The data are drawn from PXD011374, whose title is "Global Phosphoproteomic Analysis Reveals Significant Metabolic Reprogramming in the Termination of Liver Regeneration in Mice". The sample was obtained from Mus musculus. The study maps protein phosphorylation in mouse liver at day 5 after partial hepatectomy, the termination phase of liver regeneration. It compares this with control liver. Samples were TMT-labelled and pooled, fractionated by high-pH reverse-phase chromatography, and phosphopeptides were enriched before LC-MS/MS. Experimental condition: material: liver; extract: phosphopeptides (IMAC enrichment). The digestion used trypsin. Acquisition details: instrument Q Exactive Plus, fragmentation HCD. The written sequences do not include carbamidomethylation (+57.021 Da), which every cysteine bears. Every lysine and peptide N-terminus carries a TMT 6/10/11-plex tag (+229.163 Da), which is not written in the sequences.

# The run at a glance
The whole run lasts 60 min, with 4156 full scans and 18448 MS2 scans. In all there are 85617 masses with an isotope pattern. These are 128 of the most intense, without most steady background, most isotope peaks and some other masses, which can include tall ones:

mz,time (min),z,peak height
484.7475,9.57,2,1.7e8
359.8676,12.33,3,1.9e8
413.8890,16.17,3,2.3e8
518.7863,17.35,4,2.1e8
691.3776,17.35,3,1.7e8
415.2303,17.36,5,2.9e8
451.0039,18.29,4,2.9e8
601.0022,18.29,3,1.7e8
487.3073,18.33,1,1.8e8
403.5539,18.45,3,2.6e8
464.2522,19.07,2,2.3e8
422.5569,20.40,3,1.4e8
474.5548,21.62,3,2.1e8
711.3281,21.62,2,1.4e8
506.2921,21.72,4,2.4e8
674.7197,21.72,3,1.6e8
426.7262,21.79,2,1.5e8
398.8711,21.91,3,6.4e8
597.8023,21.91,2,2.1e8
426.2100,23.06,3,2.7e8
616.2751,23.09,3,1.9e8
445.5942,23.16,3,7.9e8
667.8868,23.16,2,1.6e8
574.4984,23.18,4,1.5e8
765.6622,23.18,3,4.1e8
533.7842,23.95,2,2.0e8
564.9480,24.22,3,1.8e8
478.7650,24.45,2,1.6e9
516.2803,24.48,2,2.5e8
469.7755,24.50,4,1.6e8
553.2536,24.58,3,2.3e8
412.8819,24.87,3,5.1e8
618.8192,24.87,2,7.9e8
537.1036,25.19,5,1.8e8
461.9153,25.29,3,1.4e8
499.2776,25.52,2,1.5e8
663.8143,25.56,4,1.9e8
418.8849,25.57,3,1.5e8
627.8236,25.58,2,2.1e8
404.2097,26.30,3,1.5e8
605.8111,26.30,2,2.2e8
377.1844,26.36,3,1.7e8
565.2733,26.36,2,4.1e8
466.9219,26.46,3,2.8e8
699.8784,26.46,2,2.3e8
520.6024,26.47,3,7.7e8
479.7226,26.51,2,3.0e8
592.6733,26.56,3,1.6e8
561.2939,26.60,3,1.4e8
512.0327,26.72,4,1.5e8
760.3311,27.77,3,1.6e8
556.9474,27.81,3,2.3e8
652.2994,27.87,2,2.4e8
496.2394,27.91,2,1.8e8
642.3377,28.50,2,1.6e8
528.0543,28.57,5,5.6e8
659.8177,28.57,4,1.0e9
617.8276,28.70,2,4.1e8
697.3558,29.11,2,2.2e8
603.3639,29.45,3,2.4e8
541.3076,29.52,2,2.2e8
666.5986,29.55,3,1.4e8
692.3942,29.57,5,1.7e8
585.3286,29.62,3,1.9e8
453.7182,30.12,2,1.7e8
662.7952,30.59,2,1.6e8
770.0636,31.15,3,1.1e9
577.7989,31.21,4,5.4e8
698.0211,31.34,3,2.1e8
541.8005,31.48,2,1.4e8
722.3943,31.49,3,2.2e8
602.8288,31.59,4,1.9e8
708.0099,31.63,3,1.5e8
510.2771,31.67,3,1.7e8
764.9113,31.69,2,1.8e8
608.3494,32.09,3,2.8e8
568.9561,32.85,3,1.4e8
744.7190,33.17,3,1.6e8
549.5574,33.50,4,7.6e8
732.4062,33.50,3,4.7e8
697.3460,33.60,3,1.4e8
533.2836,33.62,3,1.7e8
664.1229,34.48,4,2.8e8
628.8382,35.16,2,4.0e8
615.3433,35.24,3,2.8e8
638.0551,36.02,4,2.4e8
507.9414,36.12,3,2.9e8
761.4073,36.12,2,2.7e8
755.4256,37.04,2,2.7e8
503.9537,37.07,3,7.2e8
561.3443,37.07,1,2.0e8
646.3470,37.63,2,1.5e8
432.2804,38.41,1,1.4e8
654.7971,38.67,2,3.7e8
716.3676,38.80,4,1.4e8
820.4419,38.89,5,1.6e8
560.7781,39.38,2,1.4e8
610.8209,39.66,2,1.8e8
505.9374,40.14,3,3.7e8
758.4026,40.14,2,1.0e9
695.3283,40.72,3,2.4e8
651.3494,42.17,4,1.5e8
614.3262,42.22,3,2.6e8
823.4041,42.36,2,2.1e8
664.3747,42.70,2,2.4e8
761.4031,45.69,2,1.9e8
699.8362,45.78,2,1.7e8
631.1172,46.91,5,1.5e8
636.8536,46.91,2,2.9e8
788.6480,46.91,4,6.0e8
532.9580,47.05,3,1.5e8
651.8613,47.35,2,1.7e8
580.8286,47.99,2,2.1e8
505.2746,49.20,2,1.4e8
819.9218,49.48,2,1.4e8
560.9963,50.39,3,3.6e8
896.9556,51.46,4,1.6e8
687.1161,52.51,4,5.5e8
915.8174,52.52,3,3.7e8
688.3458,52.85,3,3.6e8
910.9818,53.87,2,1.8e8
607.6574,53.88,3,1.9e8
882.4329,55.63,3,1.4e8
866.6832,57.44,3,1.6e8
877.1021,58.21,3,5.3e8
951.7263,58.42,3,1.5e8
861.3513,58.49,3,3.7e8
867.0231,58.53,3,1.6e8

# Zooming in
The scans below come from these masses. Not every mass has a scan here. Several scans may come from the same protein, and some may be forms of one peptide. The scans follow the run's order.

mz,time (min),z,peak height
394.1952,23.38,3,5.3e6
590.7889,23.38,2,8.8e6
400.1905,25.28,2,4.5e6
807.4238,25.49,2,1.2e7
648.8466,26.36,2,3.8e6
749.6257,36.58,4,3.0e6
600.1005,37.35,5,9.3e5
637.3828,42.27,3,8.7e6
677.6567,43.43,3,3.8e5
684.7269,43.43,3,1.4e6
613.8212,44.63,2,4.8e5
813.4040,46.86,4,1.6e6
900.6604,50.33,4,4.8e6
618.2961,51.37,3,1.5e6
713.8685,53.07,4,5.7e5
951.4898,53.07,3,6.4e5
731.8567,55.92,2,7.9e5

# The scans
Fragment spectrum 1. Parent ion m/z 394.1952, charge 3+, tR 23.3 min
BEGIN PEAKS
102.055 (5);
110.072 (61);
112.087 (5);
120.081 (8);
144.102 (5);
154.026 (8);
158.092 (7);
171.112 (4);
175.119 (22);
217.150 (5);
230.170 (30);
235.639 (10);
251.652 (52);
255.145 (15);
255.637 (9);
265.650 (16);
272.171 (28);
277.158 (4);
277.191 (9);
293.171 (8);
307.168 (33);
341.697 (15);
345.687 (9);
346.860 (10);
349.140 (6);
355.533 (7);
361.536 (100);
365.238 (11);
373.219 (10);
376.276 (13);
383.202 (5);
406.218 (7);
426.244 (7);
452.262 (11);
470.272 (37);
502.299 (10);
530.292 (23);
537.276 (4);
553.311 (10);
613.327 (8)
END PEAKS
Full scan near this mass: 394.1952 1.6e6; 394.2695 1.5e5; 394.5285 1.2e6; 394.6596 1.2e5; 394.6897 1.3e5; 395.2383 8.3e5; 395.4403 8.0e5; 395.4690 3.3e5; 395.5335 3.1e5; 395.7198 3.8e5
Candidate: YHT[Phospho]PTPR (secure)
Protein: Protein transport protein Sec16B (Sec16b, Q91XT4)
Matched peaks: {"175.12": "y1", "272.17": "y2", "373.22": "y3", "470.27": "y4", "235.64": "y4++", "530.29": "b2", "265.65": "b2++", "158.09": "y1-NH3", "255.15": "y2-NH3", "452.26": "y4-H2O", "553.31": "y5-H3PO4", "277.16": "y5-H3PO4++", "345.69": "y6-H3PO4++", "613.33": "b3-H3PO4", "307.17": "b3-H3PO4++", "406.22": "b5-H3PO4++", "365.24": "a1", "502.30": "a2", "361.54": "prec-H3PO4+++", "110.07": "H immonium", "112.09": "R-NH3 immonium", "230.17": "cleaved tag"}

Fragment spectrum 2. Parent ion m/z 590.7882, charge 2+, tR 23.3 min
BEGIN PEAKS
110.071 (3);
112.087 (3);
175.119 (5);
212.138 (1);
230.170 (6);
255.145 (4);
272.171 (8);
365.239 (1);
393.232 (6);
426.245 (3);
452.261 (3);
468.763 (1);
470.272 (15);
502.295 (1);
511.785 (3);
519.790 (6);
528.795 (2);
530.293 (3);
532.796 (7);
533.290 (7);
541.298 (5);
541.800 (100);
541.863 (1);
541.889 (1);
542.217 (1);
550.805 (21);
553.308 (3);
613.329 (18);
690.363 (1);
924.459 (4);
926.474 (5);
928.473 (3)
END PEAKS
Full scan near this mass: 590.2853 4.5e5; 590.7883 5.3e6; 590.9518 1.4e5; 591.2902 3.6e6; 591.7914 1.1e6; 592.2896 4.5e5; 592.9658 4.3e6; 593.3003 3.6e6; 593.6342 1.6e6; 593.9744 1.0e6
The same neutral mass as scan 1, in a different charge state and at about the same time. Shared peaks include that scan's b2, y1, y2 and y4.
Candidate: YHT[Phospho]PTPR (secure)
Protein: Protein transport protein Sec16B (Sec16b, Q91XT4)
Matched peaks: {"175.12": "y1", "272.17": "y2", "470.27": "y4", "393.23": "b1", "530.29": "b2", "255.15": "y2-NH3", "452.26": "y4-H2O", "553.31": "y5-H3PO4", "690.36": "y6-H3PO4", "613.33": "b3-H3PO4", "365.24": "a1", "502.30": "a2", "541.80": "prec-H3PO4++", "110.07": "H immonium", "112.09": "R-NH3 immonium", "230.17": "cleaved tag"}

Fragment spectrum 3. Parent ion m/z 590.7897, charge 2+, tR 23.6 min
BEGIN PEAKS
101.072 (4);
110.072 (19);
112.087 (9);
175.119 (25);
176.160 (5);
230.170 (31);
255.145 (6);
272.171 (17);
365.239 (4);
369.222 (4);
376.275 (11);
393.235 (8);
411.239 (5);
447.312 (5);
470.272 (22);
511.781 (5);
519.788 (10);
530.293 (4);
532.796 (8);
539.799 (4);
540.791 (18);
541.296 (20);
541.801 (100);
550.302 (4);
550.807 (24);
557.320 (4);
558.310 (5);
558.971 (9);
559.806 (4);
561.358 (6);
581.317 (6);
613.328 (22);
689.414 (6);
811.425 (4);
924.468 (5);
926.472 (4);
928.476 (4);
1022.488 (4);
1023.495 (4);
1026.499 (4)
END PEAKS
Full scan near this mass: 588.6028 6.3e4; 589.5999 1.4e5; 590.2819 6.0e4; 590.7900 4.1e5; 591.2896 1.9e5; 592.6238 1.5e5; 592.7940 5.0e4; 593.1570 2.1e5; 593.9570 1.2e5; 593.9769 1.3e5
Same neutral mass as scan 1, at another charge and at about the same time. The peaks in common include that scan's b2, y1, y2 and y4.
Candidate: YHT[Phospho]PTPR (secure)
Protein: Protein transport protein Sec16B (Sec16b, Q91XT4)
Matched peaks: {"175.12": "y1", "272.17": "y2", "470.27": "y4", "393.24": "b1", "530.29": "b2", "255.15": "y2-NH3", "613.33": "b3-H3PO4", "811.43": "b5-H3PO4", "365.24": "a1", "541.80": "prec-H3PO4++", "110.07": "H immonium", "112.09": "R-NH3 immonium", "230.17": "cleaved tag"}

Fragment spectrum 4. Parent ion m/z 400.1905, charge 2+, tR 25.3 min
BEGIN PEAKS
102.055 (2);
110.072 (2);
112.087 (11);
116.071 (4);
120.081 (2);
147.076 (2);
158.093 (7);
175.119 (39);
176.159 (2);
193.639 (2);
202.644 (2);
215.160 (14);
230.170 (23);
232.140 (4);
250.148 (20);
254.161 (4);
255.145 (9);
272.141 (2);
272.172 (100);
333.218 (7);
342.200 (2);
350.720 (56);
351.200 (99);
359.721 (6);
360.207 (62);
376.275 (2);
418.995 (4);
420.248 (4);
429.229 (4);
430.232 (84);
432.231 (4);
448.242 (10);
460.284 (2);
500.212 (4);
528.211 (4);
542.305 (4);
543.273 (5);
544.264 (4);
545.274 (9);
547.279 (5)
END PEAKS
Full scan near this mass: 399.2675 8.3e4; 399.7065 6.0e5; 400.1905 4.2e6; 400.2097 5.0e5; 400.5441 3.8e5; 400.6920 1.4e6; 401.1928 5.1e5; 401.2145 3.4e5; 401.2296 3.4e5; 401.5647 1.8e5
Candidate: none found

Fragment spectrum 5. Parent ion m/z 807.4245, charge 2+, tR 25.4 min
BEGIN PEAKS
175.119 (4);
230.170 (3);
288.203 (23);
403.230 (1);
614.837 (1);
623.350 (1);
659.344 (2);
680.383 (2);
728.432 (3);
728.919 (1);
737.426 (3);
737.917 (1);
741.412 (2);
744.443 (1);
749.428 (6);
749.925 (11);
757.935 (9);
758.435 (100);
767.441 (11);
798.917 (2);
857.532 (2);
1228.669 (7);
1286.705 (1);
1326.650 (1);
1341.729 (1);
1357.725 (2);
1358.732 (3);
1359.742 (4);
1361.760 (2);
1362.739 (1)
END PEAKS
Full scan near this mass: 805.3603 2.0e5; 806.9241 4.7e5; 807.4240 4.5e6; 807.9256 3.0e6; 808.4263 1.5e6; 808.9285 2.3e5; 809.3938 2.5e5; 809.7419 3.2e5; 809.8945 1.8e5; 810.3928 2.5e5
Candidate: NSKS[Phospho]QQDLR (uncertain); else NS[Phospho]KSQQDLR (uncertain)
These differ only in where the modification sits.
Protein: Protein transport protein Sec16B (Sec16b, Q91XT4)
Matched peaks for the leading candidate: {"175.12": "y1", "288.20": "y2", "403.23": "y3", "659.34": "y5", "1326.65": "b7", "857.53": "b4-H3PO4", "1228.67": "b7-H3PO4", "614.84": "b7-H3PO4++", "758.44": "prec-H3PO4++", "798.92": "prec-NH3++", "230.17": "cleaved tag"}

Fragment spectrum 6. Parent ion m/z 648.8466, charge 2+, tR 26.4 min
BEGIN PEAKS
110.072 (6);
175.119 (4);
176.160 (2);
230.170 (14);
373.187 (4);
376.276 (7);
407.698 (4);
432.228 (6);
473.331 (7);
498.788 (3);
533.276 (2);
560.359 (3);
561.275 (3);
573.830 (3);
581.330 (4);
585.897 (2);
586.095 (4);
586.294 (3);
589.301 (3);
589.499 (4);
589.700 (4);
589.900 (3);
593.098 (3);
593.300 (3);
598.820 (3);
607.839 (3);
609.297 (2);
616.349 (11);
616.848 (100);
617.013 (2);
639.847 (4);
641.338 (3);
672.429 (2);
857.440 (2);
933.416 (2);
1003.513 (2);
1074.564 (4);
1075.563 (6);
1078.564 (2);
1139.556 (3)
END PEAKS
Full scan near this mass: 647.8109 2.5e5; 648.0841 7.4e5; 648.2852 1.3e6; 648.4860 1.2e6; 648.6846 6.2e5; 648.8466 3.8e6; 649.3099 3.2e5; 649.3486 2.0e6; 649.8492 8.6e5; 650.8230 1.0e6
Candidate: SDEM[Oxidation]NVK (outside chance)
Protein: Myosin light polypeptide 6 (Myl6, Q60605), if the peptide is right
Matched peaks: {"376.28": "y1", "432.23": "b2", "561.28": "b3", "533.28": "a3", "616.85": "prec-CH4SO++", "639.85": "prec-H2O++", "230.17": "cleaved tag"}

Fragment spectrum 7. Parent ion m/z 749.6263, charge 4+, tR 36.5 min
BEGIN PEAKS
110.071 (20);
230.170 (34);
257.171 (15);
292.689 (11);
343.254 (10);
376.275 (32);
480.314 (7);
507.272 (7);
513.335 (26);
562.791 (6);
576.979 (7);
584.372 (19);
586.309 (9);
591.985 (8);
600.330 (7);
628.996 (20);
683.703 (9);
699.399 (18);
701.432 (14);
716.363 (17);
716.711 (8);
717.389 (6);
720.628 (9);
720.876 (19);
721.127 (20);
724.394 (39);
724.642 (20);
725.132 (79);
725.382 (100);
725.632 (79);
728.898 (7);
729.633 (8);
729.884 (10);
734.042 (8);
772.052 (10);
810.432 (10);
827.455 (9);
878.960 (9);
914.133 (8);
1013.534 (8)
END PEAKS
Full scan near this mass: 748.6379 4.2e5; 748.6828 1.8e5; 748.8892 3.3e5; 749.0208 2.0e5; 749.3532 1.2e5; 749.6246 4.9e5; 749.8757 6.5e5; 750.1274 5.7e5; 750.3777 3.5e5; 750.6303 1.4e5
Candidate: LHS[Phospho]QYSGDKYHQWQDAHK (uncertain); else LHSQYS[Phospho]GDKYHQWQDAHK (outside chance)
These differ only in where the modification sits.
Protein: Protein transport protein Sec16B (Sec16b, Q91XT4)
Matched peaks for the leading candidate: {"376.28": "y1", "513.34": "y2", "257.17": "y2++", "584.37": "y3", "292.69": "y3++", "699.40": "y4", "827.46": "y5", "1013.53": "y6", "507.27": "y6++", "600.33": "y10+++", "343.25": "b1", "480.31": "b2", "810.43": "y5-NH3", "562.79": "y7-NH3++", "728.90": "b9-H3PO4++", "878.96": "b11-H3PO4++", "725.13": "prec-H3PO4++++", "110.07": "H immonium", "230.17": "cleaved tag", "725.38": "prec-H3PO4++++ isotope", "725.63": "prec-H3PO4++++ 2nd isotope"}

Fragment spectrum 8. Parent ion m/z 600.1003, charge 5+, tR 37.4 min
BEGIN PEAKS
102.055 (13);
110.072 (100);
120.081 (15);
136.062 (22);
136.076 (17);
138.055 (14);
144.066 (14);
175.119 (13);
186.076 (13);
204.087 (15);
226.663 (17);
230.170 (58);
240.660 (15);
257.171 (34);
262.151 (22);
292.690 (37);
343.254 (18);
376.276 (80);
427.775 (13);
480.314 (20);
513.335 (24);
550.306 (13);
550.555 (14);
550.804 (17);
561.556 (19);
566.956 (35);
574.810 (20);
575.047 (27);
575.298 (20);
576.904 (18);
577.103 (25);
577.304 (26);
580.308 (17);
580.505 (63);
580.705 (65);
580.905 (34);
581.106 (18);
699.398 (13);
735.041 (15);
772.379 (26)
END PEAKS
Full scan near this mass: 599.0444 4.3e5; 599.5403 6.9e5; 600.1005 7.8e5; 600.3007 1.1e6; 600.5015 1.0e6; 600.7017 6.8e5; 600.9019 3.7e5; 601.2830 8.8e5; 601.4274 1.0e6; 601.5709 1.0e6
Candidate: LHS[Phospho]QYSGDKYHQWQDAHK isolated at M+1 (outside chance); else LHSQY[Phospho]SGDKYHQWQDAHK isolated at M+1 (outside chance); else LHSQYS[Phospho]GDKYHQWQDAHK isolated at M+1 (outside chance); else LHSQYSGDKY[Phospho]HQWQDAHK isolated at M+1 (outside chance)
These differ only in where the modification sits.
Protein: Protein transport protein Sec16B (Sec16b, Q91XT4), if the peptide is right
Matched peaks for the leading candidate: {"376.28": "y1", "513.34": "y2", "257.17": "y2++", "292.69": "y3++", "699.40": "y4", "343.25": "b1", "480.31": "b2", "240.66": "b2++", "580.31": "prec-H3PO4^5", "110.07": "H immonium", "136.08": "Y immonium", "230.17": "cleaved tag", "580.51": "prec-H3PO4^5 isotope", "580.71": "prec-H3PO4^5 2nd isotope", "580.91": "prec-H3PO4^5 3rd isotope"}

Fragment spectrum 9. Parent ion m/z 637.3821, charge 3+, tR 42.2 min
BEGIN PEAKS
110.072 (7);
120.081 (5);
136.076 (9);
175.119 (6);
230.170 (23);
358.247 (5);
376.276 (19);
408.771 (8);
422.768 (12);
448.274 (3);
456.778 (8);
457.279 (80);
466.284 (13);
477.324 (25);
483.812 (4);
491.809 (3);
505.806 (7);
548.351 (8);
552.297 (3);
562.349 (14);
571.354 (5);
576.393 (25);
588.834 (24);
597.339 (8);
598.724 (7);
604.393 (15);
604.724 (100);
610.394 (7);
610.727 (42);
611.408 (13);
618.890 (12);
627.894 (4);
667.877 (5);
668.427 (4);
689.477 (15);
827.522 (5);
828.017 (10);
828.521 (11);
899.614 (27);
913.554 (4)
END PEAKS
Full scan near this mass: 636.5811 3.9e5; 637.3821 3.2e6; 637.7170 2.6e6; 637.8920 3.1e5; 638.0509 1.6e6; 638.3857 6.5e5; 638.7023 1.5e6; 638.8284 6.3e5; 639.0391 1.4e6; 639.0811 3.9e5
Candidate: KQES[Phospho]PLLVTK (secure)
Protein: Run domain Beclin-1-interacting and cysteine-rich domain-containing protein (Rubcn, Q80U62)
Matched peaks: {"376.28": "y1", "477.32": "y2", "576.39": "y3", "689.48": "y4", "899.61": "y6", "358.25": "b2++", "422.77": "b3++", "667.88": "b7++", "913.55": "b4-H3PO4", "457.28": "b4-H3PO4++", "505.81": "b5-H3PO4++", "562.35": "b6-H3PO4++", "618.89": "b7-H3PO4++", "668.43": "b8-H3PO4++", "604.72": "prec-H3PO4+++", "230.17": "cleaved tag"}

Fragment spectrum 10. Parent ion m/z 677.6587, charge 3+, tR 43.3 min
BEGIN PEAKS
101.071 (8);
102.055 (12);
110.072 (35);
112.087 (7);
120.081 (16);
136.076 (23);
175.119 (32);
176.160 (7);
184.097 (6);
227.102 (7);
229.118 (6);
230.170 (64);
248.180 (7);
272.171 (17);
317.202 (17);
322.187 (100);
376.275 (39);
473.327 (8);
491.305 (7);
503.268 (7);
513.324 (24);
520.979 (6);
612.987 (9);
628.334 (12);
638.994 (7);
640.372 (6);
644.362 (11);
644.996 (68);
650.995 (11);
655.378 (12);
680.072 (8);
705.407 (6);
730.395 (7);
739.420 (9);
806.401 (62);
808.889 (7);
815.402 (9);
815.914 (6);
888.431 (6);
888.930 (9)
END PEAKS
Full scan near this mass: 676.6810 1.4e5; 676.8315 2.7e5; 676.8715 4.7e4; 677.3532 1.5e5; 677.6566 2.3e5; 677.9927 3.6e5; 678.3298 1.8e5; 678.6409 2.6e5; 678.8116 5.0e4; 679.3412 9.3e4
Candidate: SPVPEQFQS[Phospho]REDFR (uncertain)
Protein: SH3 domain-binding protein 4 (Sh3bp4, Q921I6), if the peptide is right
Matched peaks: {"175.12": "y1", "322.19": "y2", "317.20": "b1", "513.32": "b3", "739.42": "b5", "808.89": "y13-H3PO4++", "806.40": "b12-H3PO4++", "645.00": "prec-H3PO4+++", "227.10": "int PE", "101.07": "Q immonium", "102.06": "E immonium", "112.09": "R-NH3 immonium", "120.08": "F immonium", "230.17": "cleaved tag"}

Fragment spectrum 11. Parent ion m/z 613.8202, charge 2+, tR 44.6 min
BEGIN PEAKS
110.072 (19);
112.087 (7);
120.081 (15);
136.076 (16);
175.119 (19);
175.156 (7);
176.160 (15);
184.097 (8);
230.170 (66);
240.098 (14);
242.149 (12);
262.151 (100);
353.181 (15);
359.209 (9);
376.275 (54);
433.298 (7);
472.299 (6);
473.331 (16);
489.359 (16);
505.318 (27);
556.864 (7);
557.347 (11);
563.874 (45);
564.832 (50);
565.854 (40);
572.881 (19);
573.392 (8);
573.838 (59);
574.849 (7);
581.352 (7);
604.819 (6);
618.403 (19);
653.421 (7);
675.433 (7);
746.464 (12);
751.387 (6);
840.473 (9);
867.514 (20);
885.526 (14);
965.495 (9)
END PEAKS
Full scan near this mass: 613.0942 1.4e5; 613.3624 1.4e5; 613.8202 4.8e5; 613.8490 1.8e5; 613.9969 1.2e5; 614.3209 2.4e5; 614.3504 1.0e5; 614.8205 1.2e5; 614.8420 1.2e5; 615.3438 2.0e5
Candidate: S[Phospho]LQLVDSR (probable)
Protein: Dedicator of cytokinesis protein 5 (Dock5, B2RY04)
Matched peaks: {"175.12": "y1", "262.15": "y2", "751.39": "b4", "965.50": "b6", "653.42": "b4-H3PO4", "867.51": "b6-H3PO4", "564.83": "prec-H3PO4++", "604.82": "prec-H2O++", "112.09": "R-NH3 immonium", "230.17": "cleaved tag"}

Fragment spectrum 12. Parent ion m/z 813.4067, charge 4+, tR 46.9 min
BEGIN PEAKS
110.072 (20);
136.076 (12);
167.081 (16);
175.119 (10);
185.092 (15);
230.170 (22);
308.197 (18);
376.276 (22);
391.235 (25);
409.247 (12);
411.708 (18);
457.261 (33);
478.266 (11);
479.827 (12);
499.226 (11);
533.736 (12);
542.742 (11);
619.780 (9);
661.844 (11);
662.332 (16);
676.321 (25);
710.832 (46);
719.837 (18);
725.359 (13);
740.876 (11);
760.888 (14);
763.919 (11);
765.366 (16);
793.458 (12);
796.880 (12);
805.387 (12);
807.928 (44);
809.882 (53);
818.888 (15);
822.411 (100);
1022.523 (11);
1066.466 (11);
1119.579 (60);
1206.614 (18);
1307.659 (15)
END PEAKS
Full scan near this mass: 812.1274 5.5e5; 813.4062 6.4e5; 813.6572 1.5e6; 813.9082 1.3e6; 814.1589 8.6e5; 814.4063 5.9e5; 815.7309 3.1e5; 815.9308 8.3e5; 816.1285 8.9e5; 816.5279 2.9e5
Candidate: ASS[Phospho]PHHASPGLSPTPPLTSPSLPGASTFSR (favoured); else AS[Phospho]SPHHASPGLSPTPPLTSPSLPGASTFSR (outside chance)
These differ only in where the modification sits.
Protein: Protein transport protein Sec16B (Sec16b, Q91XT4)
Matched peaks for the leading candidate: {"175.12": "y1", "725.36": "y7", "822.41": "y8", "411.71": "y8++", "1022.52": "y10", "1119.58": "y11", "1206.61": "y12", "1307.66": "y13", "807.93": "y16++", "499.23": "b7++", "542.74": "b8++", "619.78": "b10++", "676.32": "b11++", "719.84": "b12++", "818.89": "b14++", "805.39": "y8-NH3", "457.26": "b3-H3PO4", "1066.47": "b8-H2O", "533.74": "b8-H2O++", "710.83": "b12-H2O++", "809.88": "b14-H2O++", "167.08": "int SP-H2O", "185.09": "int SP", "308.20": "int PPL", "409.25": "int TPPL", "110.07": "H immonium", "230.17": "cleaved tag"}

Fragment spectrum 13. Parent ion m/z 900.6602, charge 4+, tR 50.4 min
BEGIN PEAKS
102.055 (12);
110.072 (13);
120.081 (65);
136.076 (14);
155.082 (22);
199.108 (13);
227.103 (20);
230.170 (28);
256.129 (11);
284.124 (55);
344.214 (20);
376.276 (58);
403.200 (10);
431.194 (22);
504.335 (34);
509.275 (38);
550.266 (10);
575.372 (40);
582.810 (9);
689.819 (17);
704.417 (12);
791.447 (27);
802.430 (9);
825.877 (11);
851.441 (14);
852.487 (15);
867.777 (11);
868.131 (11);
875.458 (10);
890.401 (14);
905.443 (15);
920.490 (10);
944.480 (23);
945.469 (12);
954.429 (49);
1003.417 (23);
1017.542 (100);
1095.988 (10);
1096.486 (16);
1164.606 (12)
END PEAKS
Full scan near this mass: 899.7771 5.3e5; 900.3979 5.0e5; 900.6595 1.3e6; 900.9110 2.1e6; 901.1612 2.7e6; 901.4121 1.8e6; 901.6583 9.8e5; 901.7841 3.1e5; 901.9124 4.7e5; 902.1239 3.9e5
Candidate: NPYRDS[Phospho]PAS[Phospho]VSGQEQPGEFFPESEAQK (favoured); else NPYRDS[Phospho]PASVS[Phospho]GQEQPGEFFPESEAQK (outside chance); else NPYRDSPAS[Phospho]VS[Phospho]GQEQPGEFFPESEAQK (outside chance)
These differ only in where the modification sits.
Protein: Protein transport protein Sec16B (Sec16b, Q91XT4)
Matched peaks for the leading candidate: {"376.28": "y1", "504.34": "y2", "575.37": "y3", "704.42": "y4", "791.45": "y5", "920.49": "y6", "1017.54": "y7", "509.28": "y7++", "1164.61": "y8", "582.81": "y8++", "344.21": "b1", "875.46": "b5", "1003.42": "b15++", "944.48": "b6-H3PO4", "689.82": "b10-H3PO4++", "825.88": "b13-H3PO4++", "890.40": "b14-H3PO4++", "954.43": "b15-H3PO4++", "1095.99": "b18-H3PO4++", "155.08": "int PG", "199.11": "int PE-CO", "227.10": "int PE", "284.12": "int PGE", "431.19": "int PGEF", "102.06": "E immonium", "120.08": "F immonium", "136.08": "Y immonium", "230.17": "cleaved tag", "1096.49": "b18-H3PO4++ isotope"}

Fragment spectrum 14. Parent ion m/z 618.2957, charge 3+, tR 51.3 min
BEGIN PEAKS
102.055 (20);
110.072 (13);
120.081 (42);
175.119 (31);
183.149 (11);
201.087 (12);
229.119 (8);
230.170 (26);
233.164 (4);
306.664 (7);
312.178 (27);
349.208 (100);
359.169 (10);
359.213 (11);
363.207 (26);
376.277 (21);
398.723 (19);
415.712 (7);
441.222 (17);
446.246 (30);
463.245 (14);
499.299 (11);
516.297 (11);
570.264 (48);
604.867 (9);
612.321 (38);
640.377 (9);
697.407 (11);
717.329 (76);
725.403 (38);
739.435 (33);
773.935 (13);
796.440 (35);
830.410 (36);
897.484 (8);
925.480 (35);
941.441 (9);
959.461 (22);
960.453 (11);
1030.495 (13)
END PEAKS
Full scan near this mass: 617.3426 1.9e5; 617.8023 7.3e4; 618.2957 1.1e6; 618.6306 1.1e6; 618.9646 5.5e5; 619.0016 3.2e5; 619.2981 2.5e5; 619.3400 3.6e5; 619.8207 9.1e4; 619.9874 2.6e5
Candidate: ESPS[Phospho]LAELFEEHR (probable)
Protein: Hbs1-like (S. cerevisiae) (Hbs1l, L7N209)
Matched peaks: {"175.12": "y1", "312.18": "y2", "441.22": "y3", "570.26": "y4", "717.33": "y5", "359.17": "y5++", "830.41": "y6", "415.71": "y6++", "959.46": "y7", "1030.50": "y8", "359.21": "b1", "446.25": "b2", "941.44": "y7-H2O", "612.32": "b4-H3PO4", "725.40": "b5-H3PO4", "796.44": "b6-H3PO4", "925.48": "b7-H3PO4", "201.09": "int AE", "102.06": "E immonium", "110.07": "H immonium", "120.08": "F immonium", "230.17": "cleaved tag"}

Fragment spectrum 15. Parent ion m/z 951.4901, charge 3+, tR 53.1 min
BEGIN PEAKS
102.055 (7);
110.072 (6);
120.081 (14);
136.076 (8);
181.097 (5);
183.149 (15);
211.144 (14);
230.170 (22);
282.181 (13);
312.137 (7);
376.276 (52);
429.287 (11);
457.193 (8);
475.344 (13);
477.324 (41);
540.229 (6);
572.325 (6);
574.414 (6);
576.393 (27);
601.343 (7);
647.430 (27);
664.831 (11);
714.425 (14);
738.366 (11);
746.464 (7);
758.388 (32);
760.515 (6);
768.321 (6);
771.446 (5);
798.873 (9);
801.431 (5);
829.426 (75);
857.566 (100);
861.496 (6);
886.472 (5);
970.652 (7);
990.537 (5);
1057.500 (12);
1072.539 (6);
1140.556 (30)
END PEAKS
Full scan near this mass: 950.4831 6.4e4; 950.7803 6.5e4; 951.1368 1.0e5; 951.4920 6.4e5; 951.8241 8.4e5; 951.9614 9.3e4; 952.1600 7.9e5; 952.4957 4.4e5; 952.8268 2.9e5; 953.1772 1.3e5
Candidate: DNLGEAPMT[Phospho]PTEETSLPLAVTK (probable); else DNLGEAPMTPT[Phospho]EETSLPLAVTK (outside chance)
These differ only in where the modification sits.
Protein: Neurobeachin-like protein 2 (Nbeal2, Q6ZQA0)
Matched peaks for the leading candidate: {"376.28": "y1", "477.32": "y2", "576.39": "y3", "647.43": "y4", "760.52": "y5", "857.57": "y6", "429.29": "y6++", "970.65": "y7", "572.33": "b3", "758.39": "b5", "829.43": "b6", "1140.56": "b9-H3PO4", "801.43": "a6", "183.15": "int LP-CO", "211.14": "int LP", "282.18": "int PLA", "457.19": "int PTEE", "102.06": "E immonium", "230.17": "cleaved tag"}

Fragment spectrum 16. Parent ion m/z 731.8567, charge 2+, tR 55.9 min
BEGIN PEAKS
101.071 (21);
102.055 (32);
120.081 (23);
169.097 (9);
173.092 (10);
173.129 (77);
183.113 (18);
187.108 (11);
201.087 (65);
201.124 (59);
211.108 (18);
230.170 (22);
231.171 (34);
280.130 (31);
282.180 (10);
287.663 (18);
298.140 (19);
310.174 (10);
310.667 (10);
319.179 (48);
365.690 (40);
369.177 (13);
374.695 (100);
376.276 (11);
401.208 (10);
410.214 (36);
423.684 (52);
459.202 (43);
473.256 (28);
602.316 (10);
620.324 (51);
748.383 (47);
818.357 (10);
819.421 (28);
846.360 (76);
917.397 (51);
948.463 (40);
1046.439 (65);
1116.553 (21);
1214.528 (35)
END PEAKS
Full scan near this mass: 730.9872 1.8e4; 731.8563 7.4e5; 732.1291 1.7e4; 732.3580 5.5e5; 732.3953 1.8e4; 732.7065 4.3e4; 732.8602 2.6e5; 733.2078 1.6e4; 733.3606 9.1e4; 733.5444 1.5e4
Candidate: SSS[Phospho]FQAEVSLV (favoured); else SS[Phospho]SFQAEVSLV (outside chance)
These differ only in where the modification sits.
Protein: Vasoactive intestinal polypeptide receptor 1 (Vipr1, P97751)
Matched peaks for the leading candidate: {"231.17": "y2", "846.36": "b5", "917.40": "b6", "1046.44": "b7", "473.26": "b3-H3PO4", "620.32": "b4-H3PO4", "748.38": "b5-H3PO4", "819.42": "b6-H3PO4", "948.46": "b7-H3PO4", "1214.53": "b9-H2O", "101.07": "Q immonium", "102.06": "E immonium", "120.08": "F immonium", "230.17": "cleaved tag"}

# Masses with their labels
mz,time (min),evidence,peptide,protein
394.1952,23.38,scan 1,YHT[Phospho]PTPR,Sec16b
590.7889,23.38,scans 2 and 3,YHT[Phospho]PTPR,Sec16b
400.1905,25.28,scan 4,unassigned,-
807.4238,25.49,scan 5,NSKS[Phospho]QQDLR (site uncertain),Sec16b
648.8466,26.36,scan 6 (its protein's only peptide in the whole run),SDEM[Oxidation]NVK (only a guess),"Myl6, if the peptide is right (rests on one peptide)"
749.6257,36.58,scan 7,LHS[Phospho]QYSGDKYHQWQDAHK (site uncertain),Sec16b
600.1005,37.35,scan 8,LHS[Phospho]QYSGDKYHQWQDAHK isolated at M+1 (only a guess),"Sec16b, if the peptide is right"
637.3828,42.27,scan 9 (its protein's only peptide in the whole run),KQES[Phospho]PLLVTK,Rubcn (rests on one peptide)
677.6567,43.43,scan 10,SPVPEQFQS[Phospho]REDFR (uncertain),"Sh3bp4, if the peptide is right"
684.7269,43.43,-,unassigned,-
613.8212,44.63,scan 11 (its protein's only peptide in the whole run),S[Phospho]LQLVDSR,Dock5 (rests on one peptide)
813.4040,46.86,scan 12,ASS[Phospho]PHHASPGLSPTPPLTSPSLPGASTFSR (site uncertain),Sec16b
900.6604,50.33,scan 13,NPYRDS[Phospho]PAS[Phospho]VSGQEQPGEFFPESEAQK (site uncertain),Sec16b
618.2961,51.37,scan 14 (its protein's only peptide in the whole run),ESPS[Phospho]LAELFEEHR,Hbs1l (rests on one peptide)
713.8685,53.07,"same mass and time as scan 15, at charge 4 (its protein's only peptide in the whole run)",DNLGEAPMT[Phospho]PTEETSLPLAVTK (site uncertain),Nbeal2 (rests on one peptide)
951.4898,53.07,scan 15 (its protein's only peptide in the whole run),DNLGEAPMT[Phospho]PTEETSLPLAVTK (site uncertain),Nbeal2 (rests on one peptide)
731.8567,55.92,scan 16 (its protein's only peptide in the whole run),SSS[Phospho]FQAEVSLV (site uncertain),Vipr1 (rests on one peptide)

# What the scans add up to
- Scans 1, 2, 3, 5, 7, 12 and 13: 5 peptides of Protein transport protein Sec16B (Sec16b, Q91XT4). These scans cover residues 32-58, 104-110, 177-203 and 937-966 of its 1051 residues. Scan 8 may belong here too.